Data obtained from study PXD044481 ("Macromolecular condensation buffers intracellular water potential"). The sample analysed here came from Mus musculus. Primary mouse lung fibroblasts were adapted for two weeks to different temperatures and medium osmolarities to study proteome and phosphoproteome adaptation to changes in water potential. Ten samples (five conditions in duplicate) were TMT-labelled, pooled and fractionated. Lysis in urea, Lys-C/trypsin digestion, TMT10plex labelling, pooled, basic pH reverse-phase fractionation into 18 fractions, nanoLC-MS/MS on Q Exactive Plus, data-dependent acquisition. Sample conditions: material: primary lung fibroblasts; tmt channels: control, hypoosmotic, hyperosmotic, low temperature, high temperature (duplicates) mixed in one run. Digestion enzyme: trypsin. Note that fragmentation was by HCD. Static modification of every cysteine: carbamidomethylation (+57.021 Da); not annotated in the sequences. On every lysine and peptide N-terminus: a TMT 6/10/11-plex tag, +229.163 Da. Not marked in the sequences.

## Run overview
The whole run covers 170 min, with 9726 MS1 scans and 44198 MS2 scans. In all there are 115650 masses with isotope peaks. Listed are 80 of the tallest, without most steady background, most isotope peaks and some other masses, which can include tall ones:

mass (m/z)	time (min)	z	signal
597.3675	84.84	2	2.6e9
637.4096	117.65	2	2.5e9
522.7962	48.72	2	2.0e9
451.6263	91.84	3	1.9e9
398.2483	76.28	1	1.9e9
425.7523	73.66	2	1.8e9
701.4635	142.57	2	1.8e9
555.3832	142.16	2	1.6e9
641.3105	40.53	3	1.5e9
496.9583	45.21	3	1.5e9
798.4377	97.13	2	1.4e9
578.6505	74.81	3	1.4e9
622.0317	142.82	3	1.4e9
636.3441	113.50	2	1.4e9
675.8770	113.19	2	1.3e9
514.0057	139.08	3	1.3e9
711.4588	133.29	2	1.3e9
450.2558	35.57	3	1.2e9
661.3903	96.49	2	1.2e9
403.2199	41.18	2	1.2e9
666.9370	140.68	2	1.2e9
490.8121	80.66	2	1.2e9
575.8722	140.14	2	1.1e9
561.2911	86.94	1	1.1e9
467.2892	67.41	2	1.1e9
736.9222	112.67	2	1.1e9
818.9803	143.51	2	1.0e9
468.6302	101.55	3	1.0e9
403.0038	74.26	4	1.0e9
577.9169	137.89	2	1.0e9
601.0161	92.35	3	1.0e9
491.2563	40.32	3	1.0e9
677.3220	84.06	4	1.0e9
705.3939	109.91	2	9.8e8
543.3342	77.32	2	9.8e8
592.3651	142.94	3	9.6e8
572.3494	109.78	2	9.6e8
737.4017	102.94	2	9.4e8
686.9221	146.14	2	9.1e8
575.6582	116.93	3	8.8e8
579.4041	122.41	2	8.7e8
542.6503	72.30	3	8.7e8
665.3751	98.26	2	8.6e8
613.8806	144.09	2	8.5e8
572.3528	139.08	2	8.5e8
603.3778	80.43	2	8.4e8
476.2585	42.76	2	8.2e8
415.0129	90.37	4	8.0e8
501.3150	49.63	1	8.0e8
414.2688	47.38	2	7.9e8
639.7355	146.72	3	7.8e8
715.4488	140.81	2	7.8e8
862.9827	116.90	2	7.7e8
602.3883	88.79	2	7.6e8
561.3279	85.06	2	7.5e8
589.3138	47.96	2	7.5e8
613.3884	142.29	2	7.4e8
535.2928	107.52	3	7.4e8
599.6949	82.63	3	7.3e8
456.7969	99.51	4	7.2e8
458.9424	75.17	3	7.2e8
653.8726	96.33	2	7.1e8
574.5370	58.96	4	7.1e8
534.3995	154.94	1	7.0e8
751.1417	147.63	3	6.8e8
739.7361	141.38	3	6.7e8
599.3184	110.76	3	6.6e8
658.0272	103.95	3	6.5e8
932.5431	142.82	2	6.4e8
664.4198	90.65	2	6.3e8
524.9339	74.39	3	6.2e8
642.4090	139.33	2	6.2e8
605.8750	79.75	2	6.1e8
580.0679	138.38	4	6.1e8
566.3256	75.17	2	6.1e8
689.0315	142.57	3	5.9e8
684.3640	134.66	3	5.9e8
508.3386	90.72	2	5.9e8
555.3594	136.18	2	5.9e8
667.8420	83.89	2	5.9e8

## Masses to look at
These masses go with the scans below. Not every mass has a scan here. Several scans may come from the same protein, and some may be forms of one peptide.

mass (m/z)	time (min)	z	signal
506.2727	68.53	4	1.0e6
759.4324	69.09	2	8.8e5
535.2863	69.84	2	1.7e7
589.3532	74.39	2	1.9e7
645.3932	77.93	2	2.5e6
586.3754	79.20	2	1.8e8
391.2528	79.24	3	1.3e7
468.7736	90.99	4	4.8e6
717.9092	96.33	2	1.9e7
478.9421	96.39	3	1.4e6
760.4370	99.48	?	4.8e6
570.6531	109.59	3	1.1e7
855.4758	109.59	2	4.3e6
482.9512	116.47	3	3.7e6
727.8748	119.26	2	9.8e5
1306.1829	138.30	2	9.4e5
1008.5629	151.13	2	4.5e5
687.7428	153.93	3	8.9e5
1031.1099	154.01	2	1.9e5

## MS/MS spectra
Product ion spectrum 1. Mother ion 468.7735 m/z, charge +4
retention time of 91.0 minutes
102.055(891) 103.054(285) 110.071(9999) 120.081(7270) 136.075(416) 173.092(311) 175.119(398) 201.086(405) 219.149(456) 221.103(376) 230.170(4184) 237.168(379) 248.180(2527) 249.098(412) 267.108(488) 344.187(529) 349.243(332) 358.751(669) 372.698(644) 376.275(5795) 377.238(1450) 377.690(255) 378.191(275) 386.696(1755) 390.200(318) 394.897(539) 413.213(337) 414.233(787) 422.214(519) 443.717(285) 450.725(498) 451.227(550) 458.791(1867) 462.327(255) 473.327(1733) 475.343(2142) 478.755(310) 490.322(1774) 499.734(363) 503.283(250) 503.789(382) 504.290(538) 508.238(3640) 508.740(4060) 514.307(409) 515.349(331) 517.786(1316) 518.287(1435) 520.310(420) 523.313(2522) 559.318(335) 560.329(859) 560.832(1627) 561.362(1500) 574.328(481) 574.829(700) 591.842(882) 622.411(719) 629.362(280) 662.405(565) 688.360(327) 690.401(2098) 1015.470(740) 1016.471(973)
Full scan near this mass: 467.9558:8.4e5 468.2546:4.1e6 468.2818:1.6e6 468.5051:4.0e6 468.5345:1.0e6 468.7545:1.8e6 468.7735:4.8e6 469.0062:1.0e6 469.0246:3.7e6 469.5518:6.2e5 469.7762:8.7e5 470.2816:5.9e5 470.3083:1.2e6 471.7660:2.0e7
Call: FLAEHEAEALRK [99%]
Assigned peaks: imm E at 102.055; imm H at 110.071; imm F at 120.081; internal AE-CO at 173.092; internal AE at 201.086; tag ion at 230.170; internal EH-H2O at 249.098; internal EH at 267.108; a1 at 349.243; y4^2 at 358.751; y1 at 376.275; b1 at 377.238; y8^3 at 394.897; b5^2 at 414.233; internal LAEH at 451.227; y6^2 at 458.791; a2 at 462.327; b6^2 at 478.755; b2 at 490.322; y7-H2O^2 at 514.307; y2-NH3 at 515.349; y7^2 at 523.313; b3 at 561.362; y8^2 at 591.842; a4 at 662.405; b4 at 690.401

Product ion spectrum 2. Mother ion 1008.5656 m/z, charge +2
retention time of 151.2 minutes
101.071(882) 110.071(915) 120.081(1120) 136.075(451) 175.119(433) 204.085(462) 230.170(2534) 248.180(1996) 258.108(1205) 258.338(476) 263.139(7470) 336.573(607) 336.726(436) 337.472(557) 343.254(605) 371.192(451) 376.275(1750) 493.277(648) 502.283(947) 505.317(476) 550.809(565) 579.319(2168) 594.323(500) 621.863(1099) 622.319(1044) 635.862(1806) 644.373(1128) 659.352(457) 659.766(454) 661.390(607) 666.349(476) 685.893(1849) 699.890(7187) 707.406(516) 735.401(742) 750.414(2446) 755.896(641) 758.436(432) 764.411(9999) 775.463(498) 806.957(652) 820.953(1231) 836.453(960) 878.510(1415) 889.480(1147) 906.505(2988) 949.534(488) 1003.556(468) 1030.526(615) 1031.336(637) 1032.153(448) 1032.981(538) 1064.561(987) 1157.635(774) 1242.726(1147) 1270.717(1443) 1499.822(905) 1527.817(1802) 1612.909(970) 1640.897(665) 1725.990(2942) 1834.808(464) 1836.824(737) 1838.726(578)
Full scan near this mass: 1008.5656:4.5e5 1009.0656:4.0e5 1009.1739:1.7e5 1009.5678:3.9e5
Call: LREFMPPGLQELIPF [99%]
Assigned peaks: imm Q at 101.071; imm F at 120.081; tag ion at 230.170; internal QE at 258.108; y2 at 263.139; b1 at 343.254; internal LQE at 371.192; internal PPGLQ at 493.277; b7^2 at 550.809; b8^2 at 579.319; internal PPGLQE at 622.319; b9^2 at 635.862; b10^2 at 699.890; b11-NH3^2 at 755.896; b4-NH3 at 758.436; b11^2 at 764.411; b4 at 775.463; b12^2 at 820.953; a5 at 878.510; b5-NH3 at 889.480; b5 at 906.505; b6 at 1003.556; b8 at 1157.635; a9 at 1242.726; b9 at 1270.717; a11 at 1499.822; b11 at 1527.817; a12 at 1612.909; b12 at 1640.897

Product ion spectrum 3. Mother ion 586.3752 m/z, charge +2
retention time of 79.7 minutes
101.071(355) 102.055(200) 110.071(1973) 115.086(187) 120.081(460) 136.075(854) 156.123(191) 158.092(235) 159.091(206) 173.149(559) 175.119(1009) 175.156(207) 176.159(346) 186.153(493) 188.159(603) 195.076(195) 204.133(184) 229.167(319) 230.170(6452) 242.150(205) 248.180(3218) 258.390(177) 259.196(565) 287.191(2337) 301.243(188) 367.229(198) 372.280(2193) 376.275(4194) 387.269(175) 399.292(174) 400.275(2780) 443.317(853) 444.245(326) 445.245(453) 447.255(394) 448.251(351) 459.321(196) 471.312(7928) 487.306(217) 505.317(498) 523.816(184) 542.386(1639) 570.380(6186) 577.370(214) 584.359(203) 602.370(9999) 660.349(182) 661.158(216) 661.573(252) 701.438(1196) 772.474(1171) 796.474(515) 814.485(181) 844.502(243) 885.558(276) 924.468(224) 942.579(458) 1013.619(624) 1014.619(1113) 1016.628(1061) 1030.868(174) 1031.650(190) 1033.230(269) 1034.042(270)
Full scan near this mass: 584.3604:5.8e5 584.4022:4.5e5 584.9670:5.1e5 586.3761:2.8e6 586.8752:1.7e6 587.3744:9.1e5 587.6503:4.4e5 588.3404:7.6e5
Call: GIAVPEK [99%]
Assigned peaks: imm E at 102.055; tag ion at 230.170; a1 at 259.196; b1 at 287.191; a2 at 372.280; y1 at 376.275; b2 at 400.275; a3 at 443.317; b3 at 471.312; y2-H2O at 487.306; y2 at 505.317; a4 at 542.386; b4 at 570.380; p-H2O^2 at 577.370; y3-H2O at 584.359; y3 at 602.370; y4 at 701.438; y5 at 772.474; b6 at 796.474; y6 at 885.558

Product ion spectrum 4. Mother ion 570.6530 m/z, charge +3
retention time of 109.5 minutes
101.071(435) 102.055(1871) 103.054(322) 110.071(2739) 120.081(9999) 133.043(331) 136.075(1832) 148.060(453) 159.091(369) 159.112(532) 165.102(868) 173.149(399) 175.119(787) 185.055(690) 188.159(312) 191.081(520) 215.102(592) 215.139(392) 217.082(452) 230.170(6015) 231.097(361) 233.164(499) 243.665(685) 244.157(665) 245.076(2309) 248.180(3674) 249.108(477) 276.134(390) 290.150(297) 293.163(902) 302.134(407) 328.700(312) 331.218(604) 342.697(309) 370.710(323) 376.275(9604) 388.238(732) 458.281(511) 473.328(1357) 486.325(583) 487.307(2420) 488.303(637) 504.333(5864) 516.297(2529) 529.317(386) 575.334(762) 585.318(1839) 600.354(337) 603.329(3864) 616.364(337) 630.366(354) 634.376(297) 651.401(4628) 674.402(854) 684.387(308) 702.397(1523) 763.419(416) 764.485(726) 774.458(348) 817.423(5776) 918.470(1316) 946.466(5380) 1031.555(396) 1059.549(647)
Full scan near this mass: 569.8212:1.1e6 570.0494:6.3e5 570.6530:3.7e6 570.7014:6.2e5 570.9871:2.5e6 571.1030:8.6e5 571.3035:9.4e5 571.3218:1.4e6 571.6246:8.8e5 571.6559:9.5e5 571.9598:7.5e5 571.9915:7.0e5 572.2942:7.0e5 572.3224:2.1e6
Call: TGQSVDELFQK [99%]
Assigned peaks: imm Q at 101.071; imm E at 102.055; imm F at 120.081; internal VD at 215.102; internal DE-CO at 217.082; tag ion at 230.170; y2-NH3^2 at 244.157; internal DE at 245.076; internal FQ at 276.134; internal SVD at 302.134; b1 at 331.218; y1 at 376.275; b2 at 388.238; y2-H2O at 486.325; y2-NH3 at 487.307; a3 at 488.303; y2 at 504.333; b3 at 516.297; a4 at 575.334; b4-H2O at 585.318; b4 at 603.329; y3-NH3 at 634.376; y3 at 651.401; a5 at 674.402; b5-H2O at 684.387; b5 at 702.397; y4 at 764.485; b6 at 817.423; a7 at 918.470; b7 at 946.466; a8 at 1031.555; b8 at 1059.549

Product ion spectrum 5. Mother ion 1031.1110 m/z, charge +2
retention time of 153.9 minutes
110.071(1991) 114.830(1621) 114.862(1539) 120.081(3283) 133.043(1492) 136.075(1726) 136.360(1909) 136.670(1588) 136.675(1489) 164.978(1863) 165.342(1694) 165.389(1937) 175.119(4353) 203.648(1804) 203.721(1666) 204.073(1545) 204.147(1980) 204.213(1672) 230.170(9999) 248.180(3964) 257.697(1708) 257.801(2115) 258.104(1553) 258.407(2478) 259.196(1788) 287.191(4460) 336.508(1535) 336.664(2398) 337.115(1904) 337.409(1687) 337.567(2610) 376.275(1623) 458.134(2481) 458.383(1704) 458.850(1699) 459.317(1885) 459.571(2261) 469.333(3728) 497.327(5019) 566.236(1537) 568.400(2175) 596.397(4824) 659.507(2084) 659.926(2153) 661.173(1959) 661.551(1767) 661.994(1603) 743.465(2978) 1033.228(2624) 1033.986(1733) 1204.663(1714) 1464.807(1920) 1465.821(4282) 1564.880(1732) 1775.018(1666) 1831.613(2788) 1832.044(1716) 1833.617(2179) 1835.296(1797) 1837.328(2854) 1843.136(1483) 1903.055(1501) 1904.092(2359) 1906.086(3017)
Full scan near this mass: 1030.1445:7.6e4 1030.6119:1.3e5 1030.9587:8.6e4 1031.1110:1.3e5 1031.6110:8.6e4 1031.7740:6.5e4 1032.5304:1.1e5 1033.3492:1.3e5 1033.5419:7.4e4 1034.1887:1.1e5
Call: GPLVFLEQALIQYALR as its M+1 isotope [65%]; none of these [35%]
Assigned peaks: imm F at 120.081; imm Y at 136.075; y1 at 175.119; tag ion at 230.170; a1 at 259.196; b1 at 287.191; a3 at 469.333; b3 at 497.327; a4 at 568.400; b4 at 596.397; b5 at 743.465; y10 at 1204.663; y12 at 1464.807; y12 isotope at 1465.821

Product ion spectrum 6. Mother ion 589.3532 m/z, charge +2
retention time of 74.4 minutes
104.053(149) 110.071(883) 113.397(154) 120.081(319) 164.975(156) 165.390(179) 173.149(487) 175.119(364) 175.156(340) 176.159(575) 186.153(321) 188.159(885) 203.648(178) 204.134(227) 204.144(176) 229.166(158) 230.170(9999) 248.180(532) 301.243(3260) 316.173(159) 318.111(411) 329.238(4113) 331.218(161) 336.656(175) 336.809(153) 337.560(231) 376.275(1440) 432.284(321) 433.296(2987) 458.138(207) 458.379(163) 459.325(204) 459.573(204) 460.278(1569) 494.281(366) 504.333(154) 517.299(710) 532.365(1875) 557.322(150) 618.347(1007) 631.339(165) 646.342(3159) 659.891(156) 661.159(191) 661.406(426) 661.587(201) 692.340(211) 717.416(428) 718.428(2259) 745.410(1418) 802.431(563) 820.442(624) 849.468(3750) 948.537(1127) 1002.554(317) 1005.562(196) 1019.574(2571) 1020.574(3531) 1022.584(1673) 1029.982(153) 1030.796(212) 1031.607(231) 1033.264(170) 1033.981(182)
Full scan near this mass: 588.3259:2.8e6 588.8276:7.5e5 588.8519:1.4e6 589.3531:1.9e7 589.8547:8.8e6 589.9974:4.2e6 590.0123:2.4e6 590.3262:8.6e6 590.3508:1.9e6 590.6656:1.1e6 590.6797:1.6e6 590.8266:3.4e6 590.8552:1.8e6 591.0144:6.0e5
Call: VMGEVGK [99%]
Assigned peaks: imm M at 104.053; tag ion at 230.170; a1 at 301.243; internal MGE at 318.111; b1 at 329.238; y1 at 376.275; a2 at 432.284; y2 at 433.296; b2 at 460.278; b3 at 517.299; y3 at 532.365; a4 at 618.347; b4 at 646.342; y4 at 661.406; a5 at 717.416; y5 at 718.428; b5 at 745.410; b6 at 802.431; y6 at 849.468

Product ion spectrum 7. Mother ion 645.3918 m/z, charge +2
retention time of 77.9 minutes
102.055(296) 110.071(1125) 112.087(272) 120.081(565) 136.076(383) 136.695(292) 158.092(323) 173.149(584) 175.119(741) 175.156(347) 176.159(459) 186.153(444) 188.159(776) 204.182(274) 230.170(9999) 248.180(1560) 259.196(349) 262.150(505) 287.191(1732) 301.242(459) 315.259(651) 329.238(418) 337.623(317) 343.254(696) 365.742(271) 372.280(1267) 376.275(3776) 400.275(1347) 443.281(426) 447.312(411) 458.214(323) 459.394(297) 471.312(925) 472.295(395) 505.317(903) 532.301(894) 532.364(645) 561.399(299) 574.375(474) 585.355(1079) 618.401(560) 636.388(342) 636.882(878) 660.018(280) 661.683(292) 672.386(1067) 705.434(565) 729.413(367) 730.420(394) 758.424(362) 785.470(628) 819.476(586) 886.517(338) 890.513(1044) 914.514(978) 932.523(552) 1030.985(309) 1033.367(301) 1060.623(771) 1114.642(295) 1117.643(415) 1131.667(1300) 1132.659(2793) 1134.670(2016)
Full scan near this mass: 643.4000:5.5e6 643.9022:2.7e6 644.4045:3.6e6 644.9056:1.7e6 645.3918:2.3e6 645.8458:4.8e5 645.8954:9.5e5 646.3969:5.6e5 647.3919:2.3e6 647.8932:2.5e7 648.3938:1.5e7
Call: GIANSLEK [99%]
Assigned peaks: imm E at 102.055; tag ion at 230.170; a1 at 259.196; b1 at 287.191; a2 at 372.280; y1 at 376.275; b2 at 400.275; b3 at 471.312; y2 at 505.317; b4 at 585.355; y3 at 618.401; p-H2O^2 at 636.388; p-NH3^2 at 636.882; b5 at 672.386; y4 at 705.434; b6 at 785.470; y5 at 819.476; a7 at 886.517; y6 at 890.513; b7 at 914.514

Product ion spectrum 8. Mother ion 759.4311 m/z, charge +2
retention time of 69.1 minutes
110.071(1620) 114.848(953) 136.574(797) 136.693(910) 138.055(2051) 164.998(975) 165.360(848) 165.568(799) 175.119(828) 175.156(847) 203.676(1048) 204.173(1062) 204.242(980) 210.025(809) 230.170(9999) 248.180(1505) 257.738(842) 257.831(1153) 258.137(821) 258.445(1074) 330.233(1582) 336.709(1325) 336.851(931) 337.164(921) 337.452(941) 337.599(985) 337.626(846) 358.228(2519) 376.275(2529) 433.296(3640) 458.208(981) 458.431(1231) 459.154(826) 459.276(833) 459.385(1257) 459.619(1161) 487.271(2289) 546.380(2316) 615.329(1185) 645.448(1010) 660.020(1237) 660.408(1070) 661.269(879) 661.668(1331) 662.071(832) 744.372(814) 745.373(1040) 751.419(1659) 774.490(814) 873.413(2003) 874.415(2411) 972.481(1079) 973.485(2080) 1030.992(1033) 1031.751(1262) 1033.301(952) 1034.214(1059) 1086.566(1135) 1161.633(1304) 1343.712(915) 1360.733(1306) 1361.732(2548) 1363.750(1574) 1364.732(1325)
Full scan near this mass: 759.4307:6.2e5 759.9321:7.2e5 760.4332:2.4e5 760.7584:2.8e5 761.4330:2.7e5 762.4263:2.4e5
Call: QEQEEVLGK [99%]
Assigned peaks: tag ion at 230.170; a1 at 330.233; b1 at 358.228; y1 at 376.275; y2 at 433.296; a2 at 459.276; b2 at 487.271; y3 at 546.380; b3 at 615.329; y4 at 645.448; b4 at 744.372; y5 at 774.490; b5 at 873.413; b6 at 972.481

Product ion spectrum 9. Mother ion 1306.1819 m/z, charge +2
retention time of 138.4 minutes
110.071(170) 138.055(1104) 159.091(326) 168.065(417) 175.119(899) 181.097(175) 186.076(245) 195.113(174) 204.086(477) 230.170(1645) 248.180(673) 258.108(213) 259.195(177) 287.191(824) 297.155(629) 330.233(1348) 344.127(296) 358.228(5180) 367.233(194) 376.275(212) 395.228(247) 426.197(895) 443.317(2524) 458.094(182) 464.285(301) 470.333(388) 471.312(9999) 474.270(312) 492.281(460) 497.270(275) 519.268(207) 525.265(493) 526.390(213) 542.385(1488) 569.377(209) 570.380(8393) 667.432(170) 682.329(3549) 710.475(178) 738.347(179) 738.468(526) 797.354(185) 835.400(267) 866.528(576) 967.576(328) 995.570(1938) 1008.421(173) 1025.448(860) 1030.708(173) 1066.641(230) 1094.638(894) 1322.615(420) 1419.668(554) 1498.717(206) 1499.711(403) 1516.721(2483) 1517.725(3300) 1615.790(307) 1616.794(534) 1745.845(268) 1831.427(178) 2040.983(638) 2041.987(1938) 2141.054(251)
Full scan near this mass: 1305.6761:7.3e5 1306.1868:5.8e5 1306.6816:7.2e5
Call: GAIVPAQEVPPPTVPMDYSWAR as its M+1 isotope [99%]
Assigned peaks: imm W at 159.091; y1 at 175.119; internal PP at 195.113; tag ion at 230.170; internal QE at 258.108; a1 at 259.195; b1 at 287.191; internal PAQ at 297.155; a2 at 330.233; internal PMD at 344.127; b2 at 358.228; internal PPTV at 395.228; internal PAQE at 426.197; a3 at 443.317; b3 at 471.312; internal PPPTV at 492.281; y4 at 519.268; internal PAQEV at 525.265; a4 at 542.385; b4 at 570.380; b5 at 667.432; y5 at 682.329; a6 at 710.475; b6 at 738.468; y6 at 797.354; b7 at 866.528; a8 at 967.576; b8 at 995.570; y8-NH3 at 1008.421; y8 at 1025.448; a9 at 1066.641; b9 at 1094.638; y11 at 1322.615; y12 at 1419.668; y13-H2O at 1498.717; y13-H2O isotope at 1499.711; y13 at 1516.721; y13 isotope at 1517.725; y14 at 1615.790; y14 isotope at 1616.794; y18 at 2040.983; y18 isotope at 2041.987

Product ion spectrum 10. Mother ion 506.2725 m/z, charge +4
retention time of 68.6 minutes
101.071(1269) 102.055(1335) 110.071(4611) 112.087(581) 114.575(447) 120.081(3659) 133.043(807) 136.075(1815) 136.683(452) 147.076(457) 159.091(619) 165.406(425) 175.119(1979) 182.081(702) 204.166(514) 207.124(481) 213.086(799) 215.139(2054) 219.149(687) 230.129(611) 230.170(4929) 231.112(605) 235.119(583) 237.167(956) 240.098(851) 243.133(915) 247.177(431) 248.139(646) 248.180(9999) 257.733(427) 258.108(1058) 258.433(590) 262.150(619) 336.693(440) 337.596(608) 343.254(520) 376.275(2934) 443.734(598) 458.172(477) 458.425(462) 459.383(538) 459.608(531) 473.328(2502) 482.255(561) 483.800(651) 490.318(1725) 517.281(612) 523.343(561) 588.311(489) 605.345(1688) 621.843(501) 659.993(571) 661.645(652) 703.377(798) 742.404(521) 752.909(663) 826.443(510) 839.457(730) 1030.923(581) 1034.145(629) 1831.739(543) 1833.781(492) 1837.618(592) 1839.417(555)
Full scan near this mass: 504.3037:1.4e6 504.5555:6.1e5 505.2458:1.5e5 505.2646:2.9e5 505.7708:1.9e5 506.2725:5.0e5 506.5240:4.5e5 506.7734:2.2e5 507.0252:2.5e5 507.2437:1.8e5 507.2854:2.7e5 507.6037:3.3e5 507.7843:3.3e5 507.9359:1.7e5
Call: IEQFVYSSPHDNK [99%]
Assigned peaks: imm Q at 101.071; imm E at 102.055; imm H at 110.071; imm F at 120.081; imm Y at 136.075; tag ion at 230.170; y4^3 at 248.139; b1 at 343.254; y1 at 376.275; y2 at 490.318; y3 at 605.345; y4 at 742.404; y5 at 839.457

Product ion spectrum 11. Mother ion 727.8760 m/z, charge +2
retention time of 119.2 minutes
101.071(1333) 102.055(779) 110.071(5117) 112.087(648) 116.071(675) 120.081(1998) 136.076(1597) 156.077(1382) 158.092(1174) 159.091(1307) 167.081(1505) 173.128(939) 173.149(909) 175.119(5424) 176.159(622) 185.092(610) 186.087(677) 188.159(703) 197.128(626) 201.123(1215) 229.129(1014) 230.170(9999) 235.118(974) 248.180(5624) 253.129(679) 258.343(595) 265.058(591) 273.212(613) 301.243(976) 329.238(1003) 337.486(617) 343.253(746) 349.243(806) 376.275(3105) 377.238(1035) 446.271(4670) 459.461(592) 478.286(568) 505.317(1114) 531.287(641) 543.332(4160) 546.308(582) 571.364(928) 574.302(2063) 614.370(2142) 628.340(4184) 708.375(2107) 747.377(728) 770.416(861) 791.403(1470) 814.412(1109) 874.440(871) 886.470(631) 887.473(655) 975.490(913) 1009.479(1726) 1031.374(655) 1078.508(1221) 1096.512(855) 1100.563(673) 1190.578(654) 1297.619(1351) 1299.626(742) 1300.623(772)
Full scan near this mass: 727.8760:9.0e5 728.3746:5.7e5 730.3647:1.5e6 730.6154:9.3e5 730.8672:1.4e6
Call: FTTEWDSLAR [99%]
Assigned peaks: imm E at 102.055; imm R-NH3 at 112.087; imm F at 120.081; y1-NH3 at 158.092; imm W at 159.091; y1 at 175.119; y2-NH3 at 229.129; tag ion at 230.170; a1 at 349.243; b1 at 377.238; y4 at 446.271; b2 at 478.286; b4 at 708.375; y6 at 747.377; b6 at 1009.479; y9 at 1078.508; b7 at 1096.512

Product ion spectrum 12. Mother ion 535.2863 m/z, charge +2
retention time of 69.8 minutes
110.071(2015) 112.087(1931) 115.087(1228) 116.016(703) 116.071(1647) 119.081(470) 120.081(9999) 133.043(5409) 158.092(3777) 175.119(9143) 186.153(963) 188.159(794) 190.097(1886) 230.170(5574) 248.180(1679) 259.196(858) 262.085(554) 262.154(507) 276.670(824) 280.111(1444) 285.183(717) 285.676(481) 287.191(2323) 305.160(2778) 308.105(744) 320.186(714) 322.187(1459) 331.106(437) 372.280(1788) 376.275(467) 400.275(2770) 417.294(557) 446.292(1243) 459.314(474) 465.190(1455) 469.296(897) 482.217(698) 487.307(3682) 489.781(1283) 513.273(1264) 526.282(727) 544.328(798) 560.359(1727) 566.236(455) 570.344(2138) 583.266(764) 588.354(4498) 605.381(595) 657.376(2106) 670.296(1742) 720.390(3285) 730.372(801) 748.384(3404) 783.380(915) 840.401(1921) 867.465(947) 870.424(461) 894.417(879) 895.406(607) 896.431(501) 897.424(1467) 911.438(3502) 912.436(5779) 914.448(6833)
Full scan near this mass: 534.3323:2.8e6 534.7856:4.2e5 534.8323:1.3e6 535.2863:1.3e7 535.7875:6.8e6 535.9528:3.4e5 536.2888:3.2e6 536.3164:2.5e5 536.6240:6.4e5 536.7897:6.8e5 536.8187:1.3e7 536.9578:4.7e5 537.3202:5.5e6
Call: GLSTCFR [99%]
Assigned peaks: imm R-NH3 at 112.087; imm F at 120.081; imm C(cam) at 133.043; y1-NH3 at 158.092; y1 at 175.119; tag ion at 230.170; a1 at 259.196; internal TC at 262.085; internal CF-CO at 280.111; b1 at 287.191; y2-NH3 at 305.160; internal CF at 308.105; y2 at 322.187; a2 at 372.280; b2 at 400.275; a3 at 459.314; y3-NH3 at 465.190; b3-H2O at 469.296; y3 at 482.217; b3 at 487.307; p-H2O^2 at 526.282; a4 at 560.359; y4-NH3 at 566.236; b4-H2O at 570.344; y4 at 583.266; b4 at 588.354; y5 at 670.296; a5 at 720.390; b5-H2O at 730.372; b5 at 748.384; y6 at 783.380

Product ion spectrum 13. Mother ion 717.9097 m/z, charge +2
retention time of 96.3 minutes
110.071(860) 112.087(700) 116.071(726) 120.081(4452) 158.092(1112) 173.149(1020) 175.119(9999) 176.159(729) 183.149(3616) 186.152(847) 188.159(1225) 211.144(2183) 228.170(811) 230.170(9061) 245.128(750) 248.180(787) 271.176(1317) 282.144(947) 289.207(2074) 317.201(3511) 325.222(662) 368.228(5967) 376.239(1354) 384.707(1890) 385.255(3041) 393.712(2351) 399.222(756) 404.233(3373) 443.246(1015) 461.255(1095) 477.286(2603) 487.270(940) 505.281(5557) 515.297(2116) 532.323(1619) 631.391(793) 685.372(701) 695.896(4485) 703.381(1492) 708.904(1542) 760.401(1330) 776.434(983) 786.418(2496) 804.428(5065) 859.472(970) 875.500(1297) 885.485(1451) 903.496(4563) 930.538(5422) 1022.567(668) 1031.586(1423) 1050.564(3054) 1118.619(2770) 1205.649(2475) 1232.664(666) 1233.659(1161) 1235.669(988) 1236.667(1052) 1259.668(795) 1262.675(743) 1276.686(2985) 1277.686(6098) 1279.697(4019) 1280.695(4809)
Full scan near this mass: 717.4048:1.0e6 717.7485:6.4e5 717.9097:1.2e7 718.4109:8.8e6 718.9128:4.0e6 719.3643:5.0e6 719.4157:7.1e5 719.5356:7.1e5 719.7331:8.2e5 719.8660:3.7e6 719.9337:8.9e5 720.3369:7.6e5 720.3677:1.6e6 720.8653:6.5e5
Call: SSTPTTVFPIR [99%]
Assigned peaks: imm R-NH3 at 112.087; imm F at 120.081; y1-NH3 at 158.092; y1 at 175.119; internal PI-CO at 183.149; internal PI at 211.144; tag ion at 230.170; internal FP at 245.128; y2-NH3 at 271.176; a1 at 289.207; b1 at 317.201; y3-NH3 at 368.228; a2 at 376.239; y3 at 385.255; internal PTTV at 399.222; b2 at 404.233; a3 at 477.286; b3-H2O at 487.270; b3 at 505.281; y4-NH3 at 515.297; y4 at 532.323; y5 at 631.391; b5-H2O at 685.372; b5 at 703.381; p-H2O^2 at 708.904; a6 at 776.434; b6-H2O at 786.418; b6 at 804.428; a7 at 875.500; b7-H2O at 885.485; b7 at 903.496; y8 at 930.538; a8 at 1022.567; y9 at 1031.586; b8 at 1050.564; y10 at 1118.619

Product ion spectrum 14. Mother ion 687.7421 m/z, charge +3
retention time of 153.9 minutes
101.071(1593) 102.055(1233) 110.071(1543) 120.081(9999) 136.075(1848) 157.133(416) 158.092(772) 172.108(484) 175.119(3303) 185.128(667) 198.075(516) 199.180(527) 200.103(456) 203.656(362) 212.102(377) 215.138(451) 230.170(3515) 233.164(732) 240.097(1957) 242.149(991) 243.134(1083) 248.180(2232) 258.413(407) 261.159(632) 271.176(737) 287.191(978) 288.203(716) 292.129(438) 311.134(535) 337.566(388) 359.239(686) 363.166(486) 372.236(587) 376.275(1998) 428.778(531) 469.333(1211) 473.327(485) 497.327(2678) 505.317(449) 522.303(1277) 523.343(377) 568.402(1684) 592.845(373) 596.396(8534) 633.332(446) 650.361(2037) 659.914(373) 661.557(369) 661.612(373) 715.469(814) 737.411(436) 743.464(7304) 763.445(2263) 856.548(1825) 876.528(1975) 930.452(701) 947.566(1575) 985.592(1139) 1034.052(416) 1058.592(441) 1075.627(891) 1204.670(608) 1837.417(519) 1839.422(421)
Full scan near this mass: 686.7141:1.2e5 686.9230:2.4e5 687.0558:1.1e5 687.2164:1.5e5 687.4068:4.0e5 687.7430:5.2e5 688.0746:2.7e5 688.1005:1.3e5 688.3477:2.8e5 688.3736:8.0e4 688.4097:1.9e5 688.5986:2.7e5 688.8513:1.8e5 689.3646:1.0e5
Call: GPLVFLEQALIQYALR as its M+1 isotope [99%]
Assigned peaks: imm Q at 101.071; imm E at 102.055; imm F at 120.081; imm Y at 136.075; internal AL-CO at 157.133; y1-NH3 at 158.092; internal QA-CO at 172.108; y1 at 175.119; internal AL at 185.128; internal QA at 200.103; internal LE-CO at 215.138; tag ion at 230.170; internal FL-CO at 233.164; internal IQ at 242.149; internal LE at 243.134; internal FL at 261.159; y2-NH3 at 271.176; b1 at 287.191; y2 at 288.203; internal QY at 292.129; y3 at 359.239; internal QYA at 363.166; a3 at 469.333; b3 at 497.327; y4 at 522.303; a4 at 568.402; b4 at 596.396; y5-NH3 at 633.332; y5 at 650.361; a5 at 715.469; b5 at 743.464; y6 at 763.445; b6 at 856.548; y7 at 876.528; y8 at 947.566; b7 at 985.592; y9-NH3 at 1058.592; y9 at 1075.627; y10 at 1204.670

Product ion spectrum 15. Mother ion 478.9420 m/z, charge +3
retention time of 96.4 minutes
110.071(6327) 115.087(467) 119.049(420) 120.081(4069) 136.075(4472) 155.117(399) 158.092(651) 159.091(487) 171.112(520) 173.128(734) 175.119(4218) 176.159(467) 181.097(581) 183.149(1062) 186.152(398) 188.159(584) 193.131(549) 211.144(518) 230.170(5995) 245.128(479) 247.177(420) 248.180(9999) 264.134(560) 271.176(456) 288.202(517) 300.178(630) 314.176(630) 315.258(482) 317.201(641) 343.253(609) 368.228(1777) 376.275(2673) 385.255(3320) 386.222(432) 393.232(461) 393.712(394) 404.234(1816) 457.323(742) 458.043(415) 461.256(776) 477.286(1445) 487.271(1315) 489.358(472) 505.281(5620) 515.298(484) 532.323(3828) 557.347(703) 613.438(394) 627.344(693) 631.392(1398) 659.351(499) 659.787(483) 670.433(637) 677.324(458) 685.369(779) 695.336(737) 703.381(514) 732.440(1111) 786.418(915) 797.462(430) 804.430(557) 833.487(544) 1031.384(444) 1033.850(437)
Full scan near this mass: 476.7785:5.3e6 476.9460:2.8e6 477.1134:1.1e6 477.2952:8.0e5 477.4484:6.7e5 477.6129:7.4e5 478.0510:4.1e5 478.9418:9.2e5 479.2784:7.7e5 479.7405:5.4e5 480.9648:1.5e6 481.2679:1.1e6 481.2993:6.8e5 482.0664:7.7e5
The same neutral mass as scan 13, at another charge and at about the same time. Recurring here: that scan's b2, b3, b5, b6, y1, y3, y4 and y5.
Call: SSTPTTVFPIR [99%]
Assigned peaks: imm F at 120.081; y1-NH3 at 158.092; y1 at 175.119; internal PI-CO at 183.149; y3^2 at 193.131; internal PI at 211.144; tag ion at 230.170; internal FP at 245.128; y2-NH3 at 271.176; y2 at 288.202; b1 at 317.201; y3-NH3 at 368.228; y3 at 385.255; b2-H2O at 386.222; b2 at 404.234; a3 at 477.286; b3-H2O at 487.271; b3 at 505.281; y4-NH3 at 515.298; y4 at 532.323; y5 at 631.392; b5-H2O at 685.369; b5 at 703.381; y6 at 732.440; b6-H2O at 786.418; b6 at 804.430; y7 at 833.487

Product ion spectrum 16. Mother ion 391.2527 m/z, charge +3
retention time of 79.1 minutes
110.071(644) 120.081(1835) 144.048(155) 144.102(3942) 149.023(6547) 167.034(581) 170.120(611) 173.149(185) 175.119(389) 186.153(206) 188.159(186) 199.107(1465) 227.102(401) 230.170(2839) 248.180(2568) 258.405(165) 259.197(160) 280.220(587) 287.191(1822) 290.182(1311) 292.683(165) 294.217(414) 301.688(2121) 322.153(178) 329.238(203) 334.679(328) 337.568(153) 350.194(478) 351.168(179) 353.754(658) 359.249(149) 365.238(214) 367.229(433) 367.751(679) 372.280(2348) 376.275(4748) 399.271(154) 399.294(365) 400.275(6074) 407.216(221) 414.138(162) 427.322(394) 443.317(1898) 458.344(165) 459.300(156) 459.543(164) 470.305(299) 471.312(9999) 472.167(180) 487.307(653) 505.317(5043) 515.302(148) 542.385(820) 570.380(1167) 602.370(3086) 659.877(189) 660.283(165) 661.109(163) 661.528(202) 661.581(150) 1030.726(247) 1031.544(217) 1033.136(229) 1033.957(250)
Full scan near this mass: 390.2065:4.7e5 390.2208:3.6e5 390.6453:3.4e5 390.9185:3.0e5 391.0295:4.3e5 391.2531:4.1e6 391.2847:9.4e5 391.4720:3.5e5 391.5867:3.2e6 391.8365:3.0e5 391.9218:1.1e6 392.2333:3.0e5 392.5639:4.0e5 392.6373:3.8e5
Same neutral mass as scan 3, at another charge. Shared peaks include that scan's b1, b2, b3, b4, y1, y2 and y3.
Call: GIAVPEK [99%]
Assigned peaks: internal PE-CO at 199.107; internal PE at 227.102; tag ion at 230.170; a1 at 259.197; b1 at 287.191; y3-H2O^2 at 292.683; y3^2 at 301.688; y1-NH3 at 359.249; a2 at 372.280; y1 at 376.275; b2 at 400.275; a3 at 443.317; b3 at 471.312; y2-H2O at 487.307; y2 at 505.317; a4 at 542.385; b4 at 570.380; y3 at 602.370

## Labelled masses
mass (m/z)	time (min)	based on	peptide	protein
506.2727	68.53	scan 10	IEQFVYSSPHDNK	Sars1
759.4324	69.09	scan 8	QEQEEVLGK	Syne1
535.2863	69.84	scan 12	GLSTCFR	Sars1
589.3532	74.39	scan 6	VMGEVGK	Acly
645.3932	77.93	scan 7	GIANSLEK	Syne1
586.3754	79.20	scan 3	GIAVPEK	Sars1
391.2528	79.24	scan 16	GIAVPEK	Sars1
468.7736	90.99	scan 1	FLAEHEAEALRK	Syne1
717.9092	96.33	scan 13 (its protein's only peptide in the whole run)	SSTPTTVFPIR	Thoc6 (rests on one peptide)
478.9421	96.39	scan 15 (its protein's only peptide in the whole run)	SSTPTTVFPIR	Thoc6 (rests on one peptide)
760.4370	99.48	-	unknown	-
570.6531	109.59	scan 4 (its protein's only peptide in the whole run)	TGQSVDELFQK	Rab24 (rests on one peptide)
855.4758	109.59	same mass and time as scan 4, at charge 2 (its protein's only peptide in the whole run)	TGQSVDELFQK	Rab24 (rests on one peptide)
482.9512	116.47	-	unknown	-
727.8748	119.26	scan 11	FTTEWDSLAR	Syne1
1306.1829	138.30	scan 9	GAIVPAQEVPPPTVPMDYSWAR as its M+1 isotope	Acly
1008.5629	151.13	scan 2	LREFMPPGLQELIPF	Sars1
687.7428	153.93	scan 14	GPLVFLEQALIQYALR as its M+1 isotope	Sars1
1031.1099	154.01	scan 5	GPLVFLEQALIQYALR as its M+1 isotope (uncertain)	Sars1, if the peptide is right

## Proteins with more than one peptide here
- Scans 1, 7, 8 and 11: 4 peptides of Nesprin-1 (Syne1, Q6ZWR6). These scans cover residues 3775-3786, 4254-4263, 4525-4533 and 7684-7691 of its 8799 residues.
- Scans 2, 3, 10, 12, 14 and 16: 5 peptides of Serine--tRNA ligase, cytoplasmic (Sars1, P26638). These scans cover residues 198-213, 296-302, 324-336 and 449-470 of its 512 residues. Scan 5 may belong here too.
- Scans 6 and 9: 2 peptides of ATP-citrate synthase (Acly, Q91V92). These scans cover residues 390-396 and 798-819 of its 1091 residues.